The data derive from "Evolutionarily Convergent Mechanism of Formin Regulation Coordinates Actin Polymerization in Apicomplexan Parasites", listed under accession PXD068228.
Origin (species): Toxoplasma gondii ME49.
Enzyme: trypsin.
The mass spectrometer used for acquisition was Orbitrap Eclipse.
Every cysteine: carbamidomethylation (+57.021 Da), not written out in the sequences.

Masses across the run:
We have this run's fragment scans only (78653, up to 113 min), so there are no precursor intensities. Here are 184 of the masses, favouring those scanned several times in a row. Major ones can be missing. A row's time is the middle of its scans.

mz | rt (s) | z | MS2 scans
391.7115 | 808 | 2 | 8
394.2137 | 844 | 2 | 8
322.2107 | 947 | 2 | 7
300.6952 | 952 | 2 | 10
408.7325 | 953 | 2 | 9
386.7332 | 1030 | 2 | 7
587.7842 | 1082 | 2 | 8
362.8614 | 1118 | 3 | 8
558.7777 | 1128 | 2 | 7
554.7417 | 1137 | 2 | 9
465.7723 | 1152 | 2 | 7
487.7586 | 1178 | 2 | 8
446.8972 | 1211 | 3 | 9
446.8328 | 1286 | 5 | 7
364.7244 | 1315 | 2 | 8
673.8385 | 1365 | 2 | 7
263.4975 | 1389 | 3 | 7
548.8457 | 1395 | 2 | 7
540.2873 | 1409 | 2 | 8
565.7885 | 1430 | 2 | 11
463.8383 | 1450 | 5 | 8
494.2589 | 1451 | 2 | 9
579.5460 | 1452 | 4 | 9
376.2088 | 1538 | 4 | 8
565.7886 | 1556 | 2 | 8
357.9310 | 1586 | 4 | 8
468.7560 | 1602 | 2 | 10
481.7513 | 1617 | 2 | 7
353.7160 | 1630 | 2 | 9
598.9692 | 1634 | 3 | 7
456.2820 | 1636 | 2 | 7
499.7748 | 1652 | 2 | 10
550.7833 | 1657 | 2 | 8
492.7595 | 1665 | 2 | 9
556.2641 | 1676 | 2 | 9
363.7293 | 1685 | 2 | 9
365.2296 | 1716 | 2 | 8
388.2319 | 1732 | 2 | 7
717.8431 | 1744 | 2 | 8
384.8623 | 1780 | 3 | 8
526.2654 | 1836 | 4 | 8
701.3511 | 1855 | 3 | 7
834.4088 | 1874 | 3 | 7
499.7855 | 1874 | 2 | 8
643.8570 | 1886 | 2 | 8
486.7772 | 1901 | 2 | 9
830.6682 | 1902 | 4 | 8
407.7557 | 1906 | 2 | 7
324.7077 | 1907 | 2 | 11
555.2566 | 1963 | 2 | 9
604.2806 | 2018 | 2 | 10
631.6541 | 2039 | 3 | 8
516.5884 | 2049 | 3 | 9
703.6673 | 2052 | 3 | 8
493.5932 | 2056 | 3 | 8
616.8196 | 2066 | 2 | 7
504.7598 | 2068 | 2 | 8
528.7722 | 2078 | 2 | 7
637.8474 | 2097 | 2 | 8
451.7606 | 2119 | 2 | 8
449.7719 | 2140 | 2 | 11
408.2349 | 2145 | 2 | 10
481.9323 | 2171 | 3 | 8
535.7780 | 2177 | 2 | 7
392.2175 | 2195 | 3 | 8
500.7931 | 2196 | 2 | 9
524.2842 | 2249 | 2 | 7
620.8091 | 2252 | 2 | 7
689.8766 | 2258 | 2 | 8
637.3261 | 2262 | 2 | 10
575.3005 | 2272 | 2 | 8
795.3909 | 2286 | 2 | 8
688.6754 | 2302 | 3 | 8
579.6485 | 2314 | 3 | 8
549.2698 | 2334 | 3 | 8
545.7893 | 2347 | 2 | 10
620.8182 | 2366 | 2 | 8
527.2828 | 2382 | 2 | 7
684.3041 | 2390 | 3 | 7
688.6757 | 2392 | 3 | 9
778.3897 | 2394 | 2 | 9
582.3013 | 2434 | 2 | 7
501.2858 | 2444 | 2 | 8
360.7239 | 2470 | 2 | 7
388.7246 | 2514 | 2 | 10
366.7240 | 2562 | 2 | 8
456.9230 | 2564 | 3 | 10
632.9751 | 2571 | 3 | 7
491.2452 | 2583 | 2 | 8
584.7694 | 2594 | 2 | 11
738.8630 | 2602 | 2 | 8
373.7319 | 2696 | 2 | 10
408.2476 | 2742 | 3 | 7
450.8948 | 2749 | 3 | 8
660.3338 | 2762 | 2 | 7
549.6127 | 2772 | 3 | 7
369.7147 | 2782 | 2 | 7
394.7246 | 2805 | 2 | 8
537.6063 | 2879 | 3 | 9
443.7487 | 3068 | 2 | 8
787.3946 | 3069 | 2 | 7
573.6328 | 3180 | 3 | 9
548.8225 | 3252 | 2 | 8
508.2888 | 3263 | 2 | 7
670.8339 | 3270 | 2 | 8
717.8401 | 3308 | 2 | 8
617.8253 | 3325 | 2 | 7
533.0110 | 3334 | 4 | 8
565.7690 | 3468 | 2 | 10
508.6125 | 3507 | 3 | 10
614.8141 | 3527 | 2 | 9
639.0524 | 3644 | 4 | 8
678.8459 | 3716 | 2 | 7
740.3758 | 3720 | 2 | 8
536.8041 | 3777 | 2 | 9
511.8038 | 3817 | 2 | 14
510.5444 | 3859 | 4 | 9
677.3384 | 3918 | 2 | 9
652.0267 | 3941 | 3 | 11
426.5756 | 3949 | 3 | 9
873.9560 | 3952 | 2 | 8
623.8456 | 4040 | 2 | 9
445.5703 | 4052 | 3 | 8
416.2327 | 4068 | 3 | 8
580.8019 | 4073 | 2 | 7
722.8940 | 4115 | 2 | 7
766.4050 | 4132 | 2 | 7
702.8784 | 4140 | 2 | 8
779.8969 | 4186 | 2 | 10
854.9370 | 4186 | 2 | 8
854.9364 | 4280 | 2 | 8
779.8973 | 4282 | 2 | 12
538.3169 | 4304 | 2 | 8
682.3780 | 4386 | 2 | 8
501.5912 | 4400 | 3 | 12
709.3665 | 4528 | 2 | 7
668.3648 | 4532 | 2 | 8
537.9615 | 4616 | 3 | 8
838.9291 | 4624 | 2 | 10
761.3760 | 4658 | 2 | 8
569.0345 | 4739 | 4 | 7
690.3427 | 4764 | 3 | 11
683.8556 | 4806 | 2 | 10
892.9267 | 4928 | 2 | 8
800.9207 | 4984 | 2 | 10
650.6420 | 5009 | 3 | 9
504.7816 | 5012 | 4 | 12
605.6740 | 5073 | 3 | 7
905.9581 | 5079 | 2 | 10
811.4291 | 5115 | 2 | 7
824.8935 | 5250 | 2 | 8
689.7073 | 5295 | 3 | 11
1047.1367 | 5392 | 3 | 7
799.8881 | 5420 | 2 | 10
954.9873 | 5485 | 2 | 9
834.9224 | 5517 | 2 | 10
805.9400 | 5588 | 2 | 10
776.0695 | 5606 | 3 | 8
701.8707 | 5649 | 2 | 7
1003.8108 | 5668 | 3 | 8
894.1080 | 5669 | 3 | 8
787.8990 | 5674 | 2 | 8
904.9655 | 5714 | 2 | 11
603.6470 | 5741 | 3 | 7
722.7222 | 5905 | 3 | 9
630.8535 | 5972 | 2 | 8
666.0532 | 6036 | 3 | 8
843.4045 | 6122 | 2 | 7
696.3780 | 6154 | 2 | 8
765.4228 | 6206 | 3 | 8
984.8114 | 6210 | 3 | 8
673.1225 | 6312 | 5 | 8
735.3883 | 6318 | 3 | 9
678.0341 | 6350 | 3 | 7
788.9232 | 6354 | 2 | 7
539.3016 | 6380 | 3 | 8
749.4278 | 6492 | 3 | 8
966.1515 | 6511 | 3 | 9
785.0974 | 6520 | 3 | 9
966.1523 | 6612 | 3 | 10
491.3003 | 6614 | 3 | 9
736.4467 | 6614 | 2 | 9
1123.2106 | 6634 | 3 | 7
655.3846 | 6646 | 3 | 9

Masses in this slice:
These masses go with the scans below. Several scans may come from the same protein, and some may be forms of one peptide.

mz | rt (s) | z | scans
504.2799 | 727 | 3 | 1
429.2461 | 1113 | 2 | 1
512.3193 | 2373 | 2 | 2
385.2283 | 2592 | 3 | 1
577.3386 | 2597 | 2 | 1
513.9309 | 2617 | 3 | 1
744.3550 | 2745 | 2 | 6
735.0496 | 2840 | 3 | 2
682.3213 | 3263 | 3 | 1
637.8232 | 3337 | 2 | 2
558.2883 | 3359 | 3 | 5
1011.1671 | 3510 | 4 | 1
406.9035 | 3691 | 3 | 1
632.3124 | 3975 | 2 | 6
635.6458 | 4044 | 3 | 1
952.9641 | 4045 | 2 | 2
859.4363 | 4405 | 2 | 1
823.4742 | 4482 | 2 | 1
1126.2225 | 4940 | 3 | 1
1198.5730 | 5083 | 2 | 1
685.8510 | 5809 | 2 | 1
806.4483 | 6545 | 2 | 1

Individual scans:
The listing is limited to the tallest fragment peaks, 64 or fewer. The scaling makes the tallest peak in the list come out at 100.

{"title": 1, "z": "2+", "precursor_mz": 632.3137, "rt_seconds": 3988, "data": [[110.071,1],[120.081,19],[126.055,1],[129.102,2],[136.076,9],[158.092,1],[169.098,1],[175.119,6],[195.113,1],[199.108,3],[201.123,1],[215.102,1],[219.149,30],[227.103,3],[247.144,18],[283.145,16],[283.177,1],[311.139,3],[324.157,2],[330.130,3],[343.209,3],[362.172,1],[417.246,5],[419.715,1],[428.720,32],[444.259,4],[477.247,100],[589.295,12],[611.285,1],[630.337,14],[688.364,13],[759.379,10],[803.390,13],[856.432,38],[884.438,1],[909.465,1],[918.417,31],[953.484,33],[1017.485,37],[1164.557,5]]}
Assignments: {"y1": 175.119, "y3": 417.246, "y5": 589.295, "y6": 688.364, "y7": 803.390, "y8": 918.417, "y9": 1017.485, "y10": 1164.557, "b2": 247.144, "y1-NH3": 158.092, "a2": 219.149, "int. VDD": 330.130, "int. FVD": 362.172, "imm. F": 120.081}
Call: VFVDDVGDLER
Probability correct: 99%
Other contenders: none close
From: NUP210 Ig-like domain-containing protein (TGME49_297745, S8GJZ6)
Probably co-isolated: YFPPEWTPAR, 2+, precursor 632.31. Ions: b2 311.139, y3 343.209, y4 444.259, y5 630.337, y6 759.379, y7 856.432, y8 953.484

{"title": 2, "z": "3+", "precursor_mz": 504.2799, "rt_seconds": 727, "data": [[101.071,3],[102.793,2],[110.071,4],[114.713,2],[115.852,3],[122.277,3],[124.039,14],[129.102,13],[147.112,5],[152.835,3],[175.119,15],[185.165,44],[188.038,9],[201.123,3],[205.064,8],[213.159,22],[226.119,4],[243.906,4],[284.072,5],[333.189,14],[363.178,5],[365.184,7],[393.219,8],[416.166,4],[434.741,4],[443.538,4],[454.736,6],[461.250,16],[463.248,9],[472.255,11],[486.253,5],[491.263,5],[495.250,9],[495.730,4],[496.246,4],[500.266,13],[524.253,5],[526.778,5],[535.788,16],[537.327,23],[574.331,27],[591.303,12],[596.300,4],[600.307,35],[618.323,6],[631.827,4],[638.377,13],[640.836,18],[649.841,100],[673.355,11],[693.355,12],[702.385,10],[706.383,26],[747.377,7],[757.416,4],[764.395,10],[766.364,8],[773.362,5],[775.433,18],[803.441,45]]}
Assignments: {"y1": 175.119, "y4": 537.327, "y5": 638.377, "y6": 775.433, "y8^2": 500.266, "y9^2": 535.788, "y10^2": 600.307, "y11^2": 649.841, "y12^2": 706.383, "b2": 213.159, "y6-H2O": 757.416, "y8-H2O^2": 491.263, "y9-H2O^2": 526.778, "y10-H2O^2": 591.303, "y11-H2O^2": 640.836, "a2": 185.165, "imm. H": 110.071}
Call: VLVEASHHTPHKR
Probability correct: 99%
Other contenders: none close
From: NUP210 Ig-like domain-containing protein (TGME49_297745, S8GJZ6)

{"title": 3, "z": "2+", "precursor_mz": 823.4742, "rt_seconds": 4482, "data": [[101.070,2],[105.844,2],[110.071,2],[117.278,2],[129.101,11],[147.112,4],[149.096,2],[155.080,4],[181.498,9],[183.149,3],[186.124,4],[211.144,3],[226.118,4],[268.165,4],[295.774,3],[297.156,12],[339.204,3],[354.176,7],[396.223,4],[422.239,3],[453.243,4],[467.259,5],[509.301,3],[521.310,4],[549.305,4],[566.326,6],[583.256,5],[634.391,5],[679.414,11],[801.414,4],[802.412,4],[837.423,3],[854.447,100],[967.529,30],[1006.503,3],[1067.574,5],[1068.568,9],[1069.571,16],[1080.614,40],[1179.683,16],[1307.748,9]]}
Assignments: {"y9": 854.447, "y10": 967.529, "y11": 1080.614, "y12": 1179.683, "y13": 1307.748, "b3": 268.165, "b4": 339.204, "b5": 467.259, "b6": 566.326, "b7": 679.414, "y9-NH3": 837.423, "b6-NH3": 549.305, "int. GP": 155.080, "int. LP-CO": 183.149, "int. LP": 211.144, "int. GPA": 226.118, "int. PAQ": 297.156, "int. GPAQ": 354.176, "int. PAQV": 396.223, "imm. Q": 101.070}
Call: IGPAQVLLPSPAQAAGR
Probability correct: 90%
Other contenders: none close
From: NUP210 Ig-like domain-containing protein (TGME49_297745, S8GJZ6)

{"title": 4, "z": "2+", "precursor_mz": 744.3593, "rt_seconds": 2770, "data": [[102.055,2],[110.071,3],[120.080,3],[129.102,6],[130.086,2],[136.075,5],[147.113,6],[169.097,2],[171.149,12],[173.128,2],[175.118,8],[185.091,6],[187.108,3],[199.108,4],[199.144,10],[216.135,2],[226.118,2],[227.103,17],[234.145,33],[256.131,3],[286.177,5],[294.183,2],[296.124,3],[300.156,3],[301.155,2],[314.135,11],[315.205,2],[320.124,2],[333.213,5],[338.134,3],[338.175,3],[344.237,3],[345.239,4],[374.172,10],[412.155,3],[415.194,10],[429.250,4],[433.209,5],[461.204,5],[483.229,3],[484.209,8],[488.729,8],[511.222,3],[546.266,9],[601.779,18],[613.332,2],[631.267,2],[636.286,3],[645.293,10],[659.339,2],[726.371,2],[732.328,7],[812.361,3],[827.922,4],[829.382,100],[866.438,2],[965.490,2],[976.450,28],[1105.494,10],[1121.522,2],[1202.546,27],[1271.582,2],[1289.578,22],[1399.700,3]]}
Assignments: {"y1": 175.118, "y5": 546.266, "y7": 732.328, "y8": 829.382, "y8^2": 415.194, "y9": 976.450, "y9^2": 488.729, "y10": 1105.494, "y11": 1202.546, "y11^2": 601.779, "y12": 1289.578, "y12^2": 645.293, "b2": 199.144, "b3": 286.177, "b6": 659.339, "y8-NH3": 812.361, "y12-H2O^2": 636.286, "a2": 171.149, "int. VS-H2O": 169.097, "int. SP": 185.091, "int. VS": 187.108, "int. PE-CO": 199.108, "int. PE": 227.103, "int. SPE-H2O": 296.124, "int. SPE": 314.135, "int. PEF": 374.172, "int. SPEF": 461.204, "imm. E": 102.055, "imm. F": 120.080}
Call: VVSPEFPGEGENAR
Probability correct: 99%
Other contenders: none close
From: NUP210 Ig-like domain-containing protein (TGME49_297745, S8GJZ6)

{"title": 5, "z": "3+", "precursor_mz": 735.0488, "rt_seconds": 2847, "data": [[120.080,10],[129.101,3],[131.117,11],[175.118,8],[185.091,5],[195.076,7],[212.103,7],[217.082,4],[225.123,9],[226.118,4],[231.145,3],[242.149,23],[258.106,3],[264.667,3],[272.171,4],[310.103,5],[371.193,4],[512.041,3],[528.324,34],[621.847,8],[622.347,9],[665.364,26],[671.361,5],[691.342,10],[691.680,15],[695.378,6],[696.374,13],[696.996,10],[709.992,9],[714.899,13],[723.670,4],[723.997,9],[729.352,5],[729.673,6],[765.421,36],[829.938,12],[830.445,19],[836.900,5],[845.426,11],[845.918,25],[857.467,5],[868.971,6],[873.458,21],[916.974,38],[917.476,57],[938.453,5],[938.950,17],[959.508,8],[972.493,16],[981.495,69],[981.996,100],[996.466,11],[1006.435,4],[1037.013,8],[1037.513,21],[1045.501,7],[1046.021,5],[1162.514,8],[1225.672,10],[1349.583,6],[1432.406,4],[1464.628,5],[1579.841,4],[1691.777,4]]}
Assignments: {"y1": 175.118, "y2": 272.171, "y13^2": 621.847, "y14^2": 665.364, "y15^2": 714.899, "y16^2": 765.421, "y17^2": 829.938, "y18^2": 873.458, "y19^2": 916.974, "y20^2": 981.495, "b2": 242.149, "b3": 371.193, "y13-NH3": 1225.672, "y20-H2O^2": 972.493, "y21-NH3^2": 1037.013, "b2-NH3": 225.123, "y13^2 isotope": 622.347, "y17^2 isotope": 830.445, "y19^2 isotope": 917.476, "y20^2 isotope": 981.996}
Call: LQESSETVSGGGVSSLAVSRPR
Probability correct: 90%
Other contenders: none close
From: NUP210 Ig-like domain-containing protein (TGME49_297745, S8GJZ6)

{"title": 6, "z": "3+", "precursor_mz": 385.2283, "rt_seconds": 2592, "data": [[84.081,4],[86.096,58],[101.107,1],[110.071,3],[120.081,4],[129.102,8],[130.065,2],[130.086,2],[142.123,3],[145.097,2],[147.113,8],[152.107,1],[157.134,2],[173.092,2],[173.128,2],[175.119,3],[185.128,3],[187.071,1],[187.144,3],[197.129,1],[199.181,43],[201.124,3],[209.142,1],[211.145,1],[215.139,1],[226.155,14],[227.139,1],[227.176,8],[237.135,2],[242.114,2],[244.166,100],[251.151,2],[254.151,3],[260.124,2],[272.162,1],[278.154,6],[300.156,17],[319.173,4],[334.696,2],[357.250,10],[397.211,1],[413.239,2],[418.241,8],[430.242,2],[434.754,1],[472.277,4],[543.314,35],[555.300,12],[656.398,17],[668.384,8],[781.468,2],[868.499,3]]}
Assignments: {"y1": 175.119, "y3": 319.173, "y4": 418.241, "y5": 555.300, "y5^2": 278.154, "y6": 668.384, "y6^2": 334.696, "y7": 781.468, "y8": 868.499, "y8^2": 434.754, "b2": 215.139, "b2-H2O": 197.129, "a2": 187.144, "int. TAS-H2O": 242.114, "int. ASL-H2O": 254.151, "int. TAS": 260.124, "int. ASL": 272.162, "imm. L/I": 86.096, "imm. H": 110.071}
Call: LTASLLHVGSR
Probability correct: 99%
Other contenders: none close
From: NUP210 Ig-like domain-containing protein (TGME49_297745, S8GJZ6)
Probably co-isolated: LLADIPK, 2+, precursor 385.25. Ions: y1 147.113, b2 227.176, y2 244.166, y3 357.250, b4 413.239, y4 472.277, y5 543.314, y6 656.398

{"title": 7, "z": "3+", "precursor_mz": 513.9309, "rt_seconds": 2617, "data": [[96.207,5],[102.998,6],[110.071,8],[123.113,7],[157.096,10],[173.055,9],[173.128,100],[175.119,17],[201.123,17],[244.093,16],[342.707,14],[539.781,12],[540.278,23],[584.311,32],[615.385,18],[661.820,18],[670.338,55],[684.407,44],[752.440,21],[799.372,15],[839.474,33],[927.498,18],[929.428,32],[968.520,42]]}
Assignments: {"y1": 175.119, "y5": 615.385, "y6": 752.440, "y7": 839.474, "y8": 968.520, "y10^2": 584.311, "y12^2": 670.338, "b2": 201.123, "y9-H2O^2": 539.781, "y9-NH3^2": 540.278, "y12-NH3^2": 661.820, "a2": 173.128, "int. GD": 173.055, "int. GDA": 244.093, "imm. H": 110.071}
Call: SLGDAQESHDVLLR
Probability correct: 99%
Other contenders: none close
From: NUP210 Ig-like domain-containing protein (TGME49_297745, S8GJZ6)

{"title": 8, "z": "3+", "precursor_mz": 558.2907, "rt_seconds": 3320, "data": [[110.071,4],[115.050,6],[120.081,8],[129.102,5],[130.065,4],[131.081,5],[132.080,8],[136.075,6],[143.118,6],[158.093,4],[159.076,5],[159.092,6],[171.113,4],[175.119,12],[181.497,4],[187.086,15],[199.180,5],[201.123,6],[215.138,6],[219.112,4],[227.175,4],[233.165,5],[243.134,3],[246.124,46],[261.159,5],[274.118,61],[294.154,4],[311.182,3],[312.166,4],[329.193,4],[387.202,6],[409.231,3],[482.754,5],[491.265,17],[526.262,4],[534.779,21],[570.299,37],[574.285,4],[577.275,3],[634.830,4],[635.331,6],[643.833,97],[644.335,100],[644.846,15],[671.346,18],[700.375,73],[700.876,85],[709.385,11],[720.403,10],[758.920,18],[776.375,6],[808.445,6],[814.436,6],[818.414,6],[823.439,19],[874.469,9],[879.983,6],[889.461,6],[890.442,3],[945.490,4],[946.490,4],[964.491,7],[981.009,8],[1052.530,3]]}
Assignments: {"y1": 175.119, "y3": 329.193, "y7": 671.346, "y10^2": 491.265, "y11^2": 534.779, "y12^2": 570.299, "y13^2": 643.833, "y14^2": 700.375, "b2": 274.118, "b3": 387.202, "y1-NH3": 158.093, "y3-H2O": 311.182, "y3-NH3": 312.166, "y10-NH3": 964.491, "y10-NH3^2": 482.754, "y11-NH3^2": 526.262, "y13-H2O^2": 634.830, "a2": 246.124, "int. AS-CO": 131.081, "int. AS": 159.076, "int. FA": 219.112, "int. IF-CO": 233.165, "int. IF": 261.159, "imm. F": 120.081, "imm. W": 159.092, "y13-H2O^2 isotope": 635.331, "y13^2 isotope": 644.335, "y14^2 isotope": 700.876}
Call: SWIFASPGRPASSPGR
Probability correct: 99%
Other contenders: none close
From: NUP210 Ig-like domain-containing protein (TGME49_297745, S8GJZ6)

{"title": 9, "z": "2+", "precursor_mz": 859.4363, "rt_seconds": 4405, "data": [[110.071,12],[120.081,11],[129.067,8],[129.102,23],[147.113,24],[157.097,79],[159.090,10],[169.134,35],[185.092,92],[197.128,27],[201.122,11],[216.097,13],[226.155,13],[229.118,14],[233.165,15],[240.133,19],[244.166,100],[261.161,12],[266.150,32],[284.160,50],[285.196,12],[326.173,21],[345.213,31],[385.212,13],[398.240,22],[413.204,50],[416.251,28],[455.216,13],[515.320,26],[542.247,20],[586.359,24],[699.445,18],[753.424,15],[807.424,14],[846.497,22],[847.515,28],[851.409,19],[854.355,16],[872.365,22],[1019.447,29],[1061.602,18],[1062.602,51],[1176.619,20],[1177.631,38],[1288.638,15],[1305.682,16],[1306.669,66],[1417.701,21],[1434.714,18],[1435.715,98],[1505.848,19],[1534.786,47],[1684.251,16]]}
Assignments: {"y1": 147.113, "y2": 244.166, "y3": 345.213, "y4": 416.251, "y5": 515.320, "y6": 586.359, "y7": 699.445, "y8": 846.497, "y10": 1061.602, "y11": 1176.619, "y12": 1305.682, "y13": 1434.714, "b2": 185.092, "b3": 284.160, "b4": 413.204, "b5": 542.247, "b8": 872.365, "b9": 1019.447, "y1-H2O": 129.102, "y2-H2O": 226.155, "y4-H2O": 398.240, "y12-NH3": 1288.638, "y13-NH3": 1417.701, "b3-H2O": 266.150, "b8-H2O": 854.355, "a2": 157.097, "a4": 385.212, "int. PV-CO": 169.134, "int. PV": 197.128, "int. VE-CO": 201.122, "int. SQ": 216.097, "int. VE": 229.118, "int. FL-CO": 233.165, "int. FL": 261.161, "int. PVE": 326.173, "int. PVEE": 455.216, "imm. F": 120.081}
Call: SPVEEDSQFLAVATPK
Probability correct: 99%
Other contenders: none close
From: NUP210 Ig-like domain-containing protein (TGME49_297745, S8GJZ6)

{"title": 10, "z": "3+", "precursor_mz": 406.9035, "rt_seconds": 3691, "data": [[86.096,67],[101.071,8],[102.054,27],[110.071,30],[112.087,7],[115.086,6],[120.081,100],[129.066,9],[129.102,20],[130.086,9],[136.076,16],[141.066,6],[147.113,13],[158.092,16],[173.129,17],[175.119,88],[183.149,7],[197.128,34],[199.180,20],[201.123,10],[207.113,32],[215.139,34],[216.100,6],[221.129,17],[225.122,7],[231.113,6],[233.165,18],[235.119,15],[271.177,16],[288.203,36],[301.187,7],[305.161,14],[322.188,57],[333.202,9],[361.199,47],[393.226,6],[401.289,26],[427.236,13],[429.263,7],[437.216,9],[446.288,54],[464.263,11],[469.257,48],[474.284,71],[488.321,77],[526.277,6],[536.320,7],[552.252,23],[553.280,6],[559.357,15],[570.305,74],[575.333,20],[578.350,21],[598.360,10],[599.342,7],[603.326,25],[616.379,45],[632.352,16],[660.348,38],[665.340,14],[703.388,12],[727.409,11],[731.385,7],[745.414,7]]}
Assignments: {"y1": 175.119, "y2": 288.203, "y3": 401.289, "y4": 488.321, "y5": 559.357, "y6": 616.379, "b3": 361.199, "b4": 474.284, "b5": 603.326, "b6": 660.348, "b7": 731.385, "y1-NH3": 158.092, "y2-NH3": 271.177, "y7-H2O": 727.409, "a3": 333.202, "a4": 446.288, "a5": 575.333, "a6": 632.352, "a7": 703.388, "int. GA-CO": 101.071, "int. GA": 129.066, "int. SL-CO": 173.129, "int. SL": 201.123, "int. GAS": 216.100, "imm. L/I": 86.096, "imm. E": 102.054, "imm. R-NH3": 112.087, "imm. F": 120.081}
Call: RFGLEGASLLR
Probability correct: 99%
Other contenders: none close
From: NUP210 Ig-like domain-containing protein (TGME49_297745, S8GJZ6)

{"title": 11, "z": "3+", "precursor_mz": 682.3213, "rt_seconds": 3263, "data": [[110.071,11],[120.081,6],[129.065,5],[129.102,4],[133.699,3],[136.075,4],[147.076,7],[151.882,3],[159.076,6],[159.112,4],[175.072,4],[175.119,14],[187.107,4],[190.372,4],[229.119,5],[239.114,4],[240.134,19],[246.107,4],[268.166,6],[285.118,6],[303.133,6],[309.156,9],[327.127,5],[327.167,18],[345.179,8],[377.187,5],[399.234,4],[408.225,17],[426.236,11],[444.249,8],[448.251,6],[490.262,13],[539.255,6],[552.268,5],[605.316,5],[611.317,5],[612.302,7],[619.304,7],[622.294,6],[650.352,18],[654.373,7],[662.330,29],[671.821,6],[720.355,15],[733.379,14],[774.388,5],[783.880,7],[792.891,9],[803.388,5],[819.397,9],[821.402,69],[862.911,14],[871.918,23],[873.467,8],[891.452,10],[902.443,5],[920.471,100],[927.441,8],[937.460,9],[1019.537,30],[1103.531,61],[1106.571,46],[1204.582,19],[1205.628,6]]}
Assignments: {"y1": 175.119, "y4": 605.316, "y5": 662.330, "y6": 733.379, "y8": 891.452, "y10": 1103.531, "y10^2": 552.268, "y11": 1204.582, "y15^2": 792.891, "y17^2": 871.918, "b2": 175.072, "b3": 303.133, "y15-H2O^2": 783.880, "y16-H2O^2": 819.397, "y17-H2O^2": 862.911, "y18-NH3^2": 927.441, "b3-H2O": 285.118, "a2": 147.076, "int. SAS": 246.107, "imm. H": 110.071, "imm. F": 120.081}
Call: SSQSASGVHTPDSAAGPFWR
Probability correct: 99%
Other contenders: none close
From: NUP210 Ig-like domain-containing protein (TGME49_297745, S8GJZ6)
Probably co-isolated: GTVSVVTTELSDR, 2+, precursor 682.35. Ions: b2 159.076, b4 345.179, b5 444.249, y4 490.262, y5 619.304, y6 720.355, y7 821.402, y8 920.471, y9 1019.537, y10 1106.571

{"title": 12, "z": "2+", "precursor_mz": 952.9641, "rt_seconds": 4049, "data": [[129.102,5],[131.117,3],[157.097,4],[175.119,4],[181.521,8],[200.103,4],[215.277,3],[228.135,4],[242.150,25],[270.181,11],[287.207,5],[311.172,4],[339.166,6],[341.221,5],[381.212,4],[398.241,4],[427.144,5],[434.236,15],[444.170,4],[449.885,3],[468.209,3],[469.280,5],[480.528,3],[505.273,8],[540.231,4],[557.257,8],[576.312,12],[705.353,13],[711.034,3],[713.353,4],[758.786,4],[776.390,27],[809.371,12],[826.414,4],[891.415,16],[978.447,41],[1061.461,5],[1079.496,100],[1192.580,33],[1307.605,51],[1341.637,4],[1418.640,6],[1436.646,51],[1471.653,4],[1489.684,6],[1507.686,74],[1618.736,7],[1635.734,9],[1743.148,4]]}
Assignments: {"y1": 175.119, "y4": 434.236, "y5": 505.273, "y6": 576.312, "y7": 705.353, "y8": 776.390, "y9": 891.415, "y10": 978.447, "y11": 1079.496, "y12": 1192.580, "y13": 1307.605, "y14": 1436.646, "y15": 1507.686, "y16": 1635.734, "b2": 157.097, "b3": 270.181, "b4": 398.241, "b5": 469.280, "b7": 713.353, "y14-H2O": 1418.640, "y15-H2O": 1489.684, "y16-H2O^2": 809.371, "b4-NH3": 381.212, "a2": 129.102, "int. QA": 200.103, "int. LQ": 242.150, "int. VLQ": 341.221, "int. QAED": 444.170}
Call: GVLQAEDITSDAEAASATR
Probability correct: 99%
Other contenders: none close
From: NUP210 Ig-like domain-containing protein (TGME49_297745, S8GJZ6)

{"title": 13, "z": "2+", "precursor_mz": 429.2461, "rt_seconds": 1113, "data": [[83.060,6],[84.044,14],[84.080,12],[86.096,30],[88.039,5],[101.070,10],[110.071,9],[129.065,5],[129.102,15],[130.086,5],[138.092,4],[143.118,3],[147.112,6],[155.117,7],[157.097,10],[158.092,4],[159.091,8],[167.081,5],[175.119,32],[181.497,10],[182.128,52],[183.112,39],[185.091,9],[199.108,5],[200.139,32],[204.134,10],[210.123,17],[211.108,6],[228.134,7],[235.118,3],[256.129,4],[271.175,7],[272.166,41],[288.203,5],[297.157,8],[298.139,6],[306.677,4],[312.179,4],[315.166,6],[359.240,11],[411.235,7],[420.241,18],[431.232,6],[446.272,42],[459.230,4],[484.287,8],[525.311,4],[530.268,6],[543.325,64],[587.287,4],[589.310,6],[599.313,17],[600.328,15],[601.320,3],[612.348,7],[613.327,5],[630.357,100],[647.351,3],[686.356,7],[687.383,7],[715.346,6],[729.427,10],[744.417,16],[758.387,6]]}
Assignments: {"y1": 175.119, "y2": 288.203, "y3": 359.240, "y4": 446.272, "y5": 543.325, "y5^2": 272.166, "y6": 630.357, "y7": 729.427, "b2": 228.134, "b3": 315.166, "y1-NH3": 158.092, "y2-NH3": 271.175, "y5-H2O": 525.311, "y6-H2O": 612.348, "y6-NH3": 613.327, "y6-H2O^2": 306.677, "b2-H2O": 210.123, "b2-NH3": 211.108, "b3-H2O": 297.157, "b3-NH3": 298.139, "a1": 101.070, "a2": 200.139, "precursor-H2O^2": 420.241, "int. SP-CO": 157.097, "int. SP-H2O": 167.081, "int. SP": 185.091, "int. PSA": 256.129, "imm. Q-NH3": 84.044, "imm. L/I": 86.096}
Call: QVSPSALR
Probability correct: 99%
Other contenders: none close
From: NUP210 Ig-like domain-containing protein (TGME49_297745, S8GJZ6)

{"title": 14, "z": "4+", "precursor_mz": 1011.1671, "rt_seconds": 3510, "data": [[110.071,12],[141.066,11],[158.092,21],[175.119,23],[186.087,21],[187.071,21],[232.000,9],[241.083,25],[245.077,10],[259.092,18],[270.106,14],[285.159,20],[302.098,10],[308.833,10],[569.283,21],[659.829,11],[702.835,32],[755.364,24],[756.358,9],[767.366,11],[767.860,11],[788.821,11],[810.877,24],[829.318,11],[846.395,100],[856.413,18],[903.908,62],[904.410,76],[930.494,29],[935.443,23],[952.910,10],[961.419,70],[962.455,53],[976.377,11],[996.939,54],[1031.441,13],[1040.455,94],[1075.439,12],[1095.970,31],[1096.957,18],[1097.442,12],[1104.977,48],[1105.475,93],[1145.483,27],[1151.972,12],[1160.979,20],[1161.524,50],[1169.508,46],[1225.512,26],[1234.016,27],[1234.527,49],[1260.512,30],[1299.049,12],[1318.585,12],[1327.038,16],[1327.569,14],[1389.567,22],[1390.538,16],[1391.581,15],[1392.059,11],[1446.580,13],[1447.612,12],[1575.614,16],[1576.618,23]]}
Assignments: {"y1": 175.119, "y8": 935.443, "y10": 1161.524, "y12^2": 702.835, "y13^2": 767.366, "y14^2": 810.877, "y15^2": 846.395, "y16^2": 903.908, "y17^2": 961.419, "y18^2": 996.939, "y19^2": 1040.455, "y20^2": 1104.977, "y21^2": 1169.508, "y22^2": 1234.016, "y24^2": 1327.038, "y25^2": 1391.581, "b2": 186.087, "b3": 285.159, "b5": 569.283, "b6": 755.364, "b7": 856.413, "b9": 1145.483, "b10": 1260.512, "b11": 1389.567, "b12": 1446.580, "b13": 1575.614, "y17-NH3^2": 952.910, "y19-H2O^2": 1031.441, "y20-H2O^2": 1095.970, "y21-NH3^2": 1160.979, "y22-NH3^2": 1225.512, "a2": 158.092, "int. EG": 187.071, "int. EE-H2O": 241.083, "int. ED": 245.077, "int. EE": 259.092, "int. DEG": 302.098, "imm. H": 110.071, "y16^2 isotope": 904.410, "y20^2 isotope": 1105.475, "y22^2 isotope": 1234.527, "b13 isotope": 1576.618}
Call: NAVFHWTCEDEGEEEESADDASESRPESQSCGLQR
Probability correct: 99%
Other contenders: none close
From: NUP210 Ig-like domain-containing protein (TGME49_297745, S8GJZ6)

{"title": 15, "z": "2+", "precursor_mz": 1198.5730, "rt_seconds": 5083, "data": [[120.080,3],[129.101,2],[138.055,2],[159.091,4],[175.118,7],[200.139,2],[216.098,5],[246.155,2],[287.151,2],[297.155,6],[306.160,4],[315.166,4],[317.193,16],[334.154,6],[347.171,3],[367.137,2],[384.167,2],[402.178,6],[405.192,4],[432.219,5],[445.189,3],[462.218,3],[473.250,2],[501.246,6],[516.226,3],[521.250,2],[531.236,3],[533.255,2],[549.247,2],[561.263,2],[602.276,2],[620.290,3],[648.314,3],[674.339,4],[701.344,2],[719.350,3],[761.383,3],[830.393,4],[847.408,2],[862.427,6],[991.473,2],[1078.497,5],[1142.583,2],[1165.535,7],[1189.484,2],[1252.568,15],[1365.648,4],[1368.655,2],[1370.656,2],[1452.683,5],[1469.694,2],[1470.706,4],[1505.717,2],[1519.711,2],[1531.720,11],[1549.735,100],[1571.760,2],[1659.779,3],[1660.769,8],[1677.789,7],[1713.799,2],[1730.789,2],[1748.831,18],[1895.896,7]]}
Assignments: {"y1": 175.118, "y2": 246.155, "y3": 317.193, "y4": 432.219, "y5": 561.263, "y6": 674.339, "y7": 761.383, "y8": 862.427, "y9": 991.473, "y10": 1078.497, "y11": 1165.535, "y12": 1252.568, "y13": 1365.648, "y14": 1452.683, "y15": 1549.735, "y16": 1677.789, "y17": 1748.831, "y18": 1895.896, "b3": 315.166, "b4": 501.246, "b5": 648.314, "b6": 719.350, "b7": 847.408, "y15-H2O": 1531.720, "y16-H2O": 1659.779, "y16-NH3": 1660.769, "b3-H2O": 297.155, "b6-H2O": 701.344, "a4": 473.250, "int. SQ": 216.098, "int. WF-CO": 306.160, "int. WF": 334.154, "int. FAQ": 347.171, "int. SQW-H2O": 384.167, "int. SQW": 402.178, "int. WFA": 405.192, "int. QWFA": 533.255, "int. SQWF": 549.247, "imm. F": 120.080, "imm. W": 159.091}
Call: VSQWFAQPSLSSSETSLEDAAR
Probability correct: 99%
Other contenders: none close
From: NUP210 Ig-like domain-containing protein (TGME49_297745, S8GJZ6)

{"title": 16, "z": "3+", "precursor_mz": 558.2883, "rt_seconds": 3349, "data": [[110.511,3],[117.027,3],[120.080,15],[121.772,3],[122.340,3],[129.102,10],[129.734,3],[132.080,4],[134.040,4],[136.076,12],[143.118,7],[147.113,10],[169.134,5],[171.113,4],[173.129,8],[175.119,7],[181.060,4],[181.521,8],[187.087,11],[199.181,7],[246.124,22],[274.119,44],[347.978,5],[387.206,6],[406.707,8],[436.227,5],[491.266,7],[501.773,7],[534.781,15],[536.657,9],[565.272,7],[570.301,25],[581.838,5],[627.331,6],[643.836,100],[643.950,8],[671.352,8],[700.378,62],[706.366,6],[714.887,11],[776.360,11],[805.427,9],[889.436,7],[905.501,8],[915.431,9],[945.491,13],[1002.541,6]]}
The same precursor as scan 8 and at about the same time. The peaks in common include that scan's b3, y1, y7, y10^2, y11^2, y12^2, y13^2 and y14^2.
Assignments: {"y1": 175.119, "y7": 671.352, "y10^2": 491.266, "y11^2": 534.781, "y12^2": 570.301, "y13^2": 643.836, "y14^2": 700.378, "b2": 274.119, "b3": 387.206, "a2": 246.124, "imm. F": 120.080}
Call: SWIFASPGRPASSPGR
Probability correct: 90%
Other contenders: none close
From: NUP210 Ig-like domain-containing protein (TGME49_297745, S8GJZ6)

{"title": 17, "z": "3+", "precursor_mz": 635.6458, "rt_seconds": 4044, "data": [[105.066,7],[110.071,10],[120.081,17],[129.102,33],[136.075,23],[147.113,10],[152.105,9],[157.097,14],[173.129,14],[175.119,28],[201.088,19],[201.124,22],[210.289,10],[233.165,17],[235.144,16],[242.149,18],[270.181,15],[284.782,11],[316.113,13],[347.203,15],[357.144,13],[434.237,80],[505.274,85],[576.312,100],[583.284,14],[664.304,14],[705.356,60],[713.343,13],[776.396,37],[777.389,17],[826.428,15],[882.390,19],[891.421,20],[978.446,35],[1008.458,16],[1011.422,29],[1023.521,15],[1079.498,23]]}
The same neutral mass as scan 12, at another charge and at about the same time. Recurring here: that scan's y4, y5, y6, y7, y8, y9, y10 and y11.
Assignments: {"y1": 175.119, "y3": 347.203, "y4": 434.237, "y5": 505.274, "y6": 576.312, "y7": 705.356, "y8": 776.396, "y9": 891.421, "y10": 978.446, "y11": 1079.498, "b2": 157.097, "b3": 270.181, "b7": 713.343, "b8": 826.428, "a2": 129.102, "int. AE": 201.088, "int. LQ": 242.149, "int. AED": 316.113}
Call: GVLQAEDITSDAEAASATR
Probability correct: 99%
Other contenders: none close
From: NUP210 Ig-like domain-containing protein (TGME49_297745, S8GJZ6)

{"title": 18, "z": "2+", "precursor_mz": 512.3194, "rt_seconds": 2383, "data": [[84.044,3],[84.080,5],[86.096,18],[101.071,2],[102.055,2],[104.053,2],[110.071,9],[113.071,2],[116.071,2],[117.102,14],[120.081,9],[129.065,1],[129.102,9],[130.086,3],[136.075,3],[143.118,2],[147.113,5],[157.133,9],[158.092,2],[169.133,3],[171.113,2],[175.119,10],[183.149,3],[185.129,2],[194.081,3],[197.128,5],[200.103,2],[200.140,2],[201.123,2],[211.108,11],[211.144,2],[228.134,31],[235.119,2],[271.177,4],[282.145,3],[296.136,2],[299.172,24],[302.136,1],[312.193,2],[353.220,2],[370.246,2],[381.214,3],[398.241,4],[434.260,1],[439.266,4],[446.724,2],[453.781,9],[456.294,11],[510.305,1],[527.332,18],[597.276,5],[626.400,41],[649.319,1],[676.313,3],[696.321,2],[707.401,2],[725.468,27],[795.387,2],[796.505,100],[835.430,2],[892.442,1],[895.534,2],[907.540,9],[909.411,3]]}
Assignments: {"y1": 175.119, "y4": 456.294, "y5": 527.332, "y6": 626.400, "y7": 725.468, "y8": 796.505, "b2": 228.134, "b3": 299.172, "b4": 398.241, "y1-NH3": 158.092, "y4-NH3": 439.266, "y5-NH3": 510.305, "y9-NH3": 907.540, "b2-NH3": 211.108, "b3-NH3": 282.145, "b4-NH3": 381.214, "a2": 200.140, "a3": 271.177, "a4": 370.246, "int. AV-CO": 143.118, "int. IA-CO": 157.133, "int. AV": 171.113, "int. PI-CO": 183.149, "int. IA": 185.129, "int. QA": 200.103, "int. PI": 211.144, "int. APIA": 353.220, "imm. Q-NH3": 84.044, "imm. L/I": 86.096, "imm. Q": 101.071}
Call: VQAVVAPIAR
Probability correct: 99%
Other contenders: none close
From: NUP210 Ig-like domain-containing protein (TGME49_297745, S8GJZ6)

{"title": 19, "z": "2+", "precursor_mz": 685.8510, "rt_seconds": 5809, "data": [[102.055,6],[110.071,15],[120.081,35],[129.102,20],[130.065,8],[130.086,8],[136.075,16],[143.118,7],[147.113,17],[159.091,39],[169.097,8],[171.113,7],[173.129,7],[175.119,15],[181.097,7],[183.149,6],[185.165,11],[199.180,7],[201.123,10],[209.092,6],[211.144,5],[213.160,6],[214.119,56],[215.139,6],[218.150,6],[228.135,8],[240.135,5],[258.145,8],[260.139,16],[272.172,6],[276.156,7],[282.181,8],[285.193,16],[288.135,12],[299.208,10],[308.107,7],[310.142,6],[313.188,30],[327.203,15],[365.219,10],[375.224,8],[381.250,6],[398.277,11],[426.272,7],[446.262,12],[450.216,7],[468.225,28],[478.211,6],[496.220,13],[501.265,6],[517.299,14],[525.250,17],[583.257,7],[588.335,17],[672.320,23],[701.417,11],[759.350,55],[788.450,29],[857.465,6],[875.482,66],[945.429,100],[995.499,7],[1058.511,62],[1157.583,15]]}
Assignments: {"y1": 147.113, "y2": 276.156, "y3": 375.224, "y4": 446.262, "y5": 517.299, "y6": 588.335, "y7": 701.417, "y8": 788.450, "y9": 875.482, "b2": 209.092, "b3": 310.142, "b4": 496.220, "b5": 583.257, "y1-H2O": 129.102, "y1-NH3": 130.086, "y2-H2O": 258.145, "y9-H2O": 857.465, "b4-H2O": 478.211, "a2": 181.097, "a4": 468.225, "int. LAAA": 327.203, "imm. E": 102.055, "imm. W": 159.091}
Call: (pyro)-QPTWSSLAAAVEK
Probability correct: 99%
Other contenders: none close
From: NUP210 Ig-like domain-containing protein (TGME49_297745, S8GJZ6)
Probably co-isolated: GGVVLWSFCFAK, 2+, precursor 685.85. Ions: b3 214.119, y2 218.150, b4 313.188, y3 365.219, b5 426.272, y4 525.250, y5 672.320, y6 759.350, y7 945.429, y8 1058.511, y9 1157.583

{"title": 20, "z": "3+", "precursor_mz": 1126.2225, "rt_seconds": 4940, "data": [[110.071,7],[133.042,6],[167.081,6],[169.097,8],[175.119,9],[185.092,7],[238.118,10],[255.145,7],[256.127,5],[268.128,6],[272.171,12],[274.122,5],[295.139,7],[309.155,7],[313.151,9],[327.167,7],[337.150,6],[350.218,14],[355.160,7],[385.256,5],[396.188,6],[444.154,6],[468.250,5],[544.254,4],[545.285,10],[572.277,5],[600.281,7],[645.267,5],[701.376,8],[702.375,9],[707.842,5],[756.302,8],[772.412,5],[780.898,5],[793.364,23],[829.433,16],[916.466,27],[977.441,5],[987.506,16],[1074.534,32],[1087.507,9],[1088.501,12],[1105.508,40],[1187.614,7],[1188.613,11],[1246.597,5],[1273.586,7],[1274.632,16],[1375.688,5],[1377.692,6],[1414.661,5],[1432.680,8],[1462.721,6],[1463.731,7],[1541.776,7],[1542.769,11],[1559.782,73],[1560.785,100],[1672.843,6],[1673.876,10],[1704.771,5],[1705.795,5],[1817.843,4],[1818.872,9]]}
Assignments: {"y1": 175.119, "y2": 272.171, "y3": 385.256, "y4": 545.285, "y6": 701.376, "y7": 772.412, "y8": 829.433, "y9": 916.466, "y10": 987.506, "y11": 1074.534, "y12": 1187.614, "y14": 1375.688, "y15": 1462.721, "y16": 1559.782, "b3": 350.218, "b7": 793.364, "b9": 977.441, "b10": 1105.508, "b12": 1273.586, "b16": 1704.771, "b17": 1817.843, "y2-NH3": 255.145, "y16-H2O": 1541.776, "y16-NH3": 1542.769, "b10-H2O": 1087.507, "b10-H2O^2": 544.254, "int. PS-H2O": 167.081, "int. AP": 169.097, "int. PS": 185.092, "int. APS-H2O": 238.118, "int. APS": 256.127, "int. CL": 274.122, "int. PSQ-H2O": 295.139, "int. PSQ": 313.151, "int. PASA": 327.167, "int. PDCA": 444.154, "int. PASACL": 600.281, "imm. H": 110.071, "imm. C(cam)": 133.042, "b10-H2O isotope": 1088.501, "y15 isotope": 1463.731, "y16 isotope": 1560.785}
Call: VLHPDCAPSQPASACLLPSTSLSASGAGVCLPR
Probability correct: 99%
Other contenders: none close
From: NUP210 Ig-like domain-containing protein (TGME49_297745, S8GJZ6)

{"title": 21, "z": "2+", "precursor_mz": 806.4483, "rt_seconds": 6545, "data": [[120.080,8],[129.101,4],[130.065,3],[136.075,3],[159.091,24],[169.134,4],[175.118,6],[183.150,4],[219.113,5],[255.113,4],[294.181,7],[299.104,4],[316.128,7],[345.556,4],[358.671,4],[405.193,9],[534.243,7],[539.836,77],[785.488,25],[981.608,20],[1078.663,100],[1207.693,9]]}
Assignments: {"y1": 175.118, "y7": 785.488, "y9": 981.608, "y10": 1078.663, "y10^2": 539.836, "b2": 219.113, "b3": 405.193, "int. PPV": 294.181, "int. WE": 316.128, "imm. F": 120.080, "imm. W": 159.091}
Call: AFWEPPVPLSLSLR
Probability correct: 90%
Other contenders: none close
From: NUP210 Ig-like domain-containing protein (TGME49_297745, S8GJZ6)

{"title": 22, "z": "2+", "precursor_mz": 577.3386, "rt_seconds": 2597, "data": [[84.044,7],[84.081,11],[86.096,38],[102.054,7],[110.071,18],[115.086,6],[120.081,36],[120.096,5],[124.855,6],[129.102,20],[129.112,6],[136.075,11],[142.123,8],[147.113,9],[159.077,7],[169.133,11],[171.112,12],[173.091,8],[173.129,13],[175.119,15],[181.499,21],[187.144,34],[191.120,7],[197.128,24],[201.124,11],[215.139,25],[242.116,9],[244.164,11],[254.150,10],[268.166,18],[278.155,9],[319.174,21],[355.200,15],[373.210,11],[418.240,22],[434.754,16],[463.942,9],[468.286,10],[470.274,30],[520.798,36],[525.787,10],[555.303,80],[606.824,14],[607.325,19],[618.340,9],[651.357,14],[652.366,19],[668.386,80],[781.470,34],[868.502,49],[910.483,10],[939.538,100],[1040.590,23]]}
The same neutral mass as scan 6, in a different charge state and at about the same time. The peaks in common include scan 6's y3, y4, y5, y5^2, y6, y7, y8 and y8^2.
Assignments: {"y1": 175.119, "y3": 319.174, "y4": 418.240, "y5": 555.303, "y5^2": 278.155, "y6": 668.386, "y7": 781.470, "y8": 868.502, "y8^2": 434.754, "y9": 939.538, "y9^2": 470.274, "y10": 1040.590, "y10^2": 520.798, "b2": 215.139, "b4": 373.210, "y6-NH3": 651.357, "b2-H2O": 197.128, "b3-H2O": 268.166, "b4-H2O": 355.200, "b5-H2O": 468.286, "a2": 187.144, "int. AS": 159.077, "int. TA": 173.091, "int. SL-CO": 173.129, "int. SL": 201.124, "imm. L/I": 86.096, "imm. H": 110.071}
Call: LTASLLHVGSR
Probability correct: 99%
Other contenders: none close
From: NUP210 Ig-like domain-containing protein (TGME49_297745, S8GJZ6)

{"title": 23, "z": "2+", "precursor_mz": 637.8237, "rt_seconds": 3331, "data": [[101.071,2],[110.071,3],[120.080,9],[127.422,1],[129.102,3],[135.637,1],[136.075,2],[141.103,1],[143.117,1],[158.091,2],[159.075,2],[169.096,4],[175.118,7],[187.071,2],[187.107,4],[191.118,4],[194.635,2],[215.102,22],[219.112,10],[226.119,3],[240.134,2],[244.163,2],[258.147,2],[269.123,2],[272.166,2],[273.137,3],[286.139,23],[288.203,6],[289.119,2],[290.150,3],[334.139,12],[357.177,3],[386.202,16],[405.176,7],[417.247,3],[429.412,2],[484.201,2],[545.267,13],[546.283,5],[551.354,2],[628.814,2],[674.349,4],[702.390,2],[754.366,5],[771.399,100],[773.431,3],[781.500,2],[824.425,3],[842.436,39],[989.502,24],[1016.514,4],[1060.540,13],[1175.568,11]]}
Assignments: {"y1": 175.118, "y2": 288.203, "y3": 417.247, "y4": 546.283, "y5": 674.349, "y6": 771.399, "y6^2": 386.202, "y7": 842.436, "y8": 989.502, "y9": 1060.540, "y10": 1175.568, "b2": 215.102, "b3": 286.139, "y1-NH3": 158.091, "y6-NH3": 754.366, "y7-H2O": 824.425, "a2": 187.107, "a3": 258.147, "precursor-H2O^2": 628.814, "int. AP-CO": 141.103, "int. DA-CO": 159.075, "int. AP": 169.096, "int. DA": 187.071, "int. AF-CO": 191.118, "int. AF": 219.112, "int. PQ": 226.119, "int. AFA": 290.150, "int. DAF": 334.139, "int. DAFA": 405.176, "int. PQEE": 484.201, "imm. Q": 101.071, "imm. F": 120.080}
Call: VDAFAPQEELR
Probability correct: 99%
Other contenders: none close
From: NUP210 Ig-like domain-containing protein (TGME49_297745, S8GJZ6)

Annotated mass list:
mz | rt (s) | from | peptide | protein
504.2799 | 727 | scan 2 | VLVEASHHTPHKR | NUP210 Ig-like domain-containing protein (S8GJZ6)
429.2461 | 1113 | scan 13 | QVSPSALR | NUP210 Ig-like domain-containing protein (S8GJZ6)
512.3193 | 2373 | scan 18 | VQAVVAPIAR | NUP210 Ig-like domain-containing protein (S8GJZ6)
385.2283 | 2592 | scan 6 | LTASLLHVGSR | NUP210 Ig-like domain-containing protein (S8GJZ6)
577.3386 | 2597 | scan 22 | LTASLLHVGSR | NUP210 Ig-like domain-containing protein (S8GJZ6)
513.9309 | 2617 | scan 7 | SLGDAQESHDVLLR | NUP210 Ig-like domain-containing protein (S8GJZ6)
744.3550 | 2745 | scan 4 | VVSPEFPGEGENAR | NUP210 Ig-like domain-containing protein (S8GJZ6)
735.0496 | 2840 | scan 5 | LQESSETVSGGGVSSLAVSRPR | NUP210 Ig-like domain-containing protein (S8GJZ6)
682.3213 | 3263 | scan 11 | SSQSASGVHTPDSAAGPFWR | NUP210 Ig-like domain-containing protein (S8GJZ6)
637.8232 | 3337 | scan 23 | VDAFAPQEELR | NUP210 Ig-like domain-containing protein (S8GJZ6)
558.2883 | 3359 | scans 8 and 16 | SWIFASPGRPASSPGR | NUP210 Ig-like domain-containing protein (S8GJZ6)
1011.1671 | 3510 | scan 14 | NAVFHWTCEDEGEEEESADDASESRPESQSCGLQR | NUP210 Ig-like domain-containing protein (S8GJZ6)
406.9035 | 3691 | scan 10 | RFGLEGASLLR | NUP210 Ig-like domain-containing protein (S8GJZ6)
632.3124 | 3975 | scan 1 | VFVDDVGDLER | NUP210 Ig-like domain-containing protein (S8GJZ6)
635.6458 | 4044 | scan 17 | GVLQAEDITSDAEAASATR | NUP210 Ig-like domain-containing protein (S8GJZ6)
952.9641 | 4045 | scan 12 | GVLQAEDITSDAEAASATR | NUP210 Ig-like domain-containing protein (S8GJZ6)
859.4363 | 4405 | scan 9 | SPVEEDSQFLAVATPK | NUP210 Ig-like domain-containing protein (S8GJZ6)
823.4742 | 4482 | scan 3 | IGPAQVLLPSPAQAAGR | NUP210 Ig-like domain-containing protein (S8GJZ6)
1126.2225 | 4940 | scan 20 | VLHPDCAPSQPASACLLPSTSLSASGAGVCLPR | NUP210 Ig-like domain-containing protein (S8GJZ6)
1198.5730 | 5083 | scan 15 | VSQWFAQPSLSSSETSLEDAAR | NUP210 Ig-like domain-containing protein (S8GJZ6)
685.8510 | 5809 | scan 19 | (pyro)-QPTWSSLAAAVEK | NUP210 Ig-like domain-containing protein (S8GJZ6)
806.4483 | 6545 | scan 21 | AFWEPPVPLSLSLR | NUP210 Ig-like domain-containing protein (S8GJZ6)

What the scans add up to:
- Scans 1, 2, 3, 4, 5, 6, 7, 8, 9, 10, 11, 12, 13, 14, 15, 16, 17, 18, 19, 20, 21, 22 and 23: 20 peptides of NUP210 Ig-like domain-containing protein (TGME49_297745, S8GJZ6). These scans cover residues 128-144, 182-227, 230-263, 310-328, 334-353, 416-437, 490-514, 538-561, 565-578, 597-607, 694-744, 765-775, 781-794 and 1017-1038 of its 3867 residues.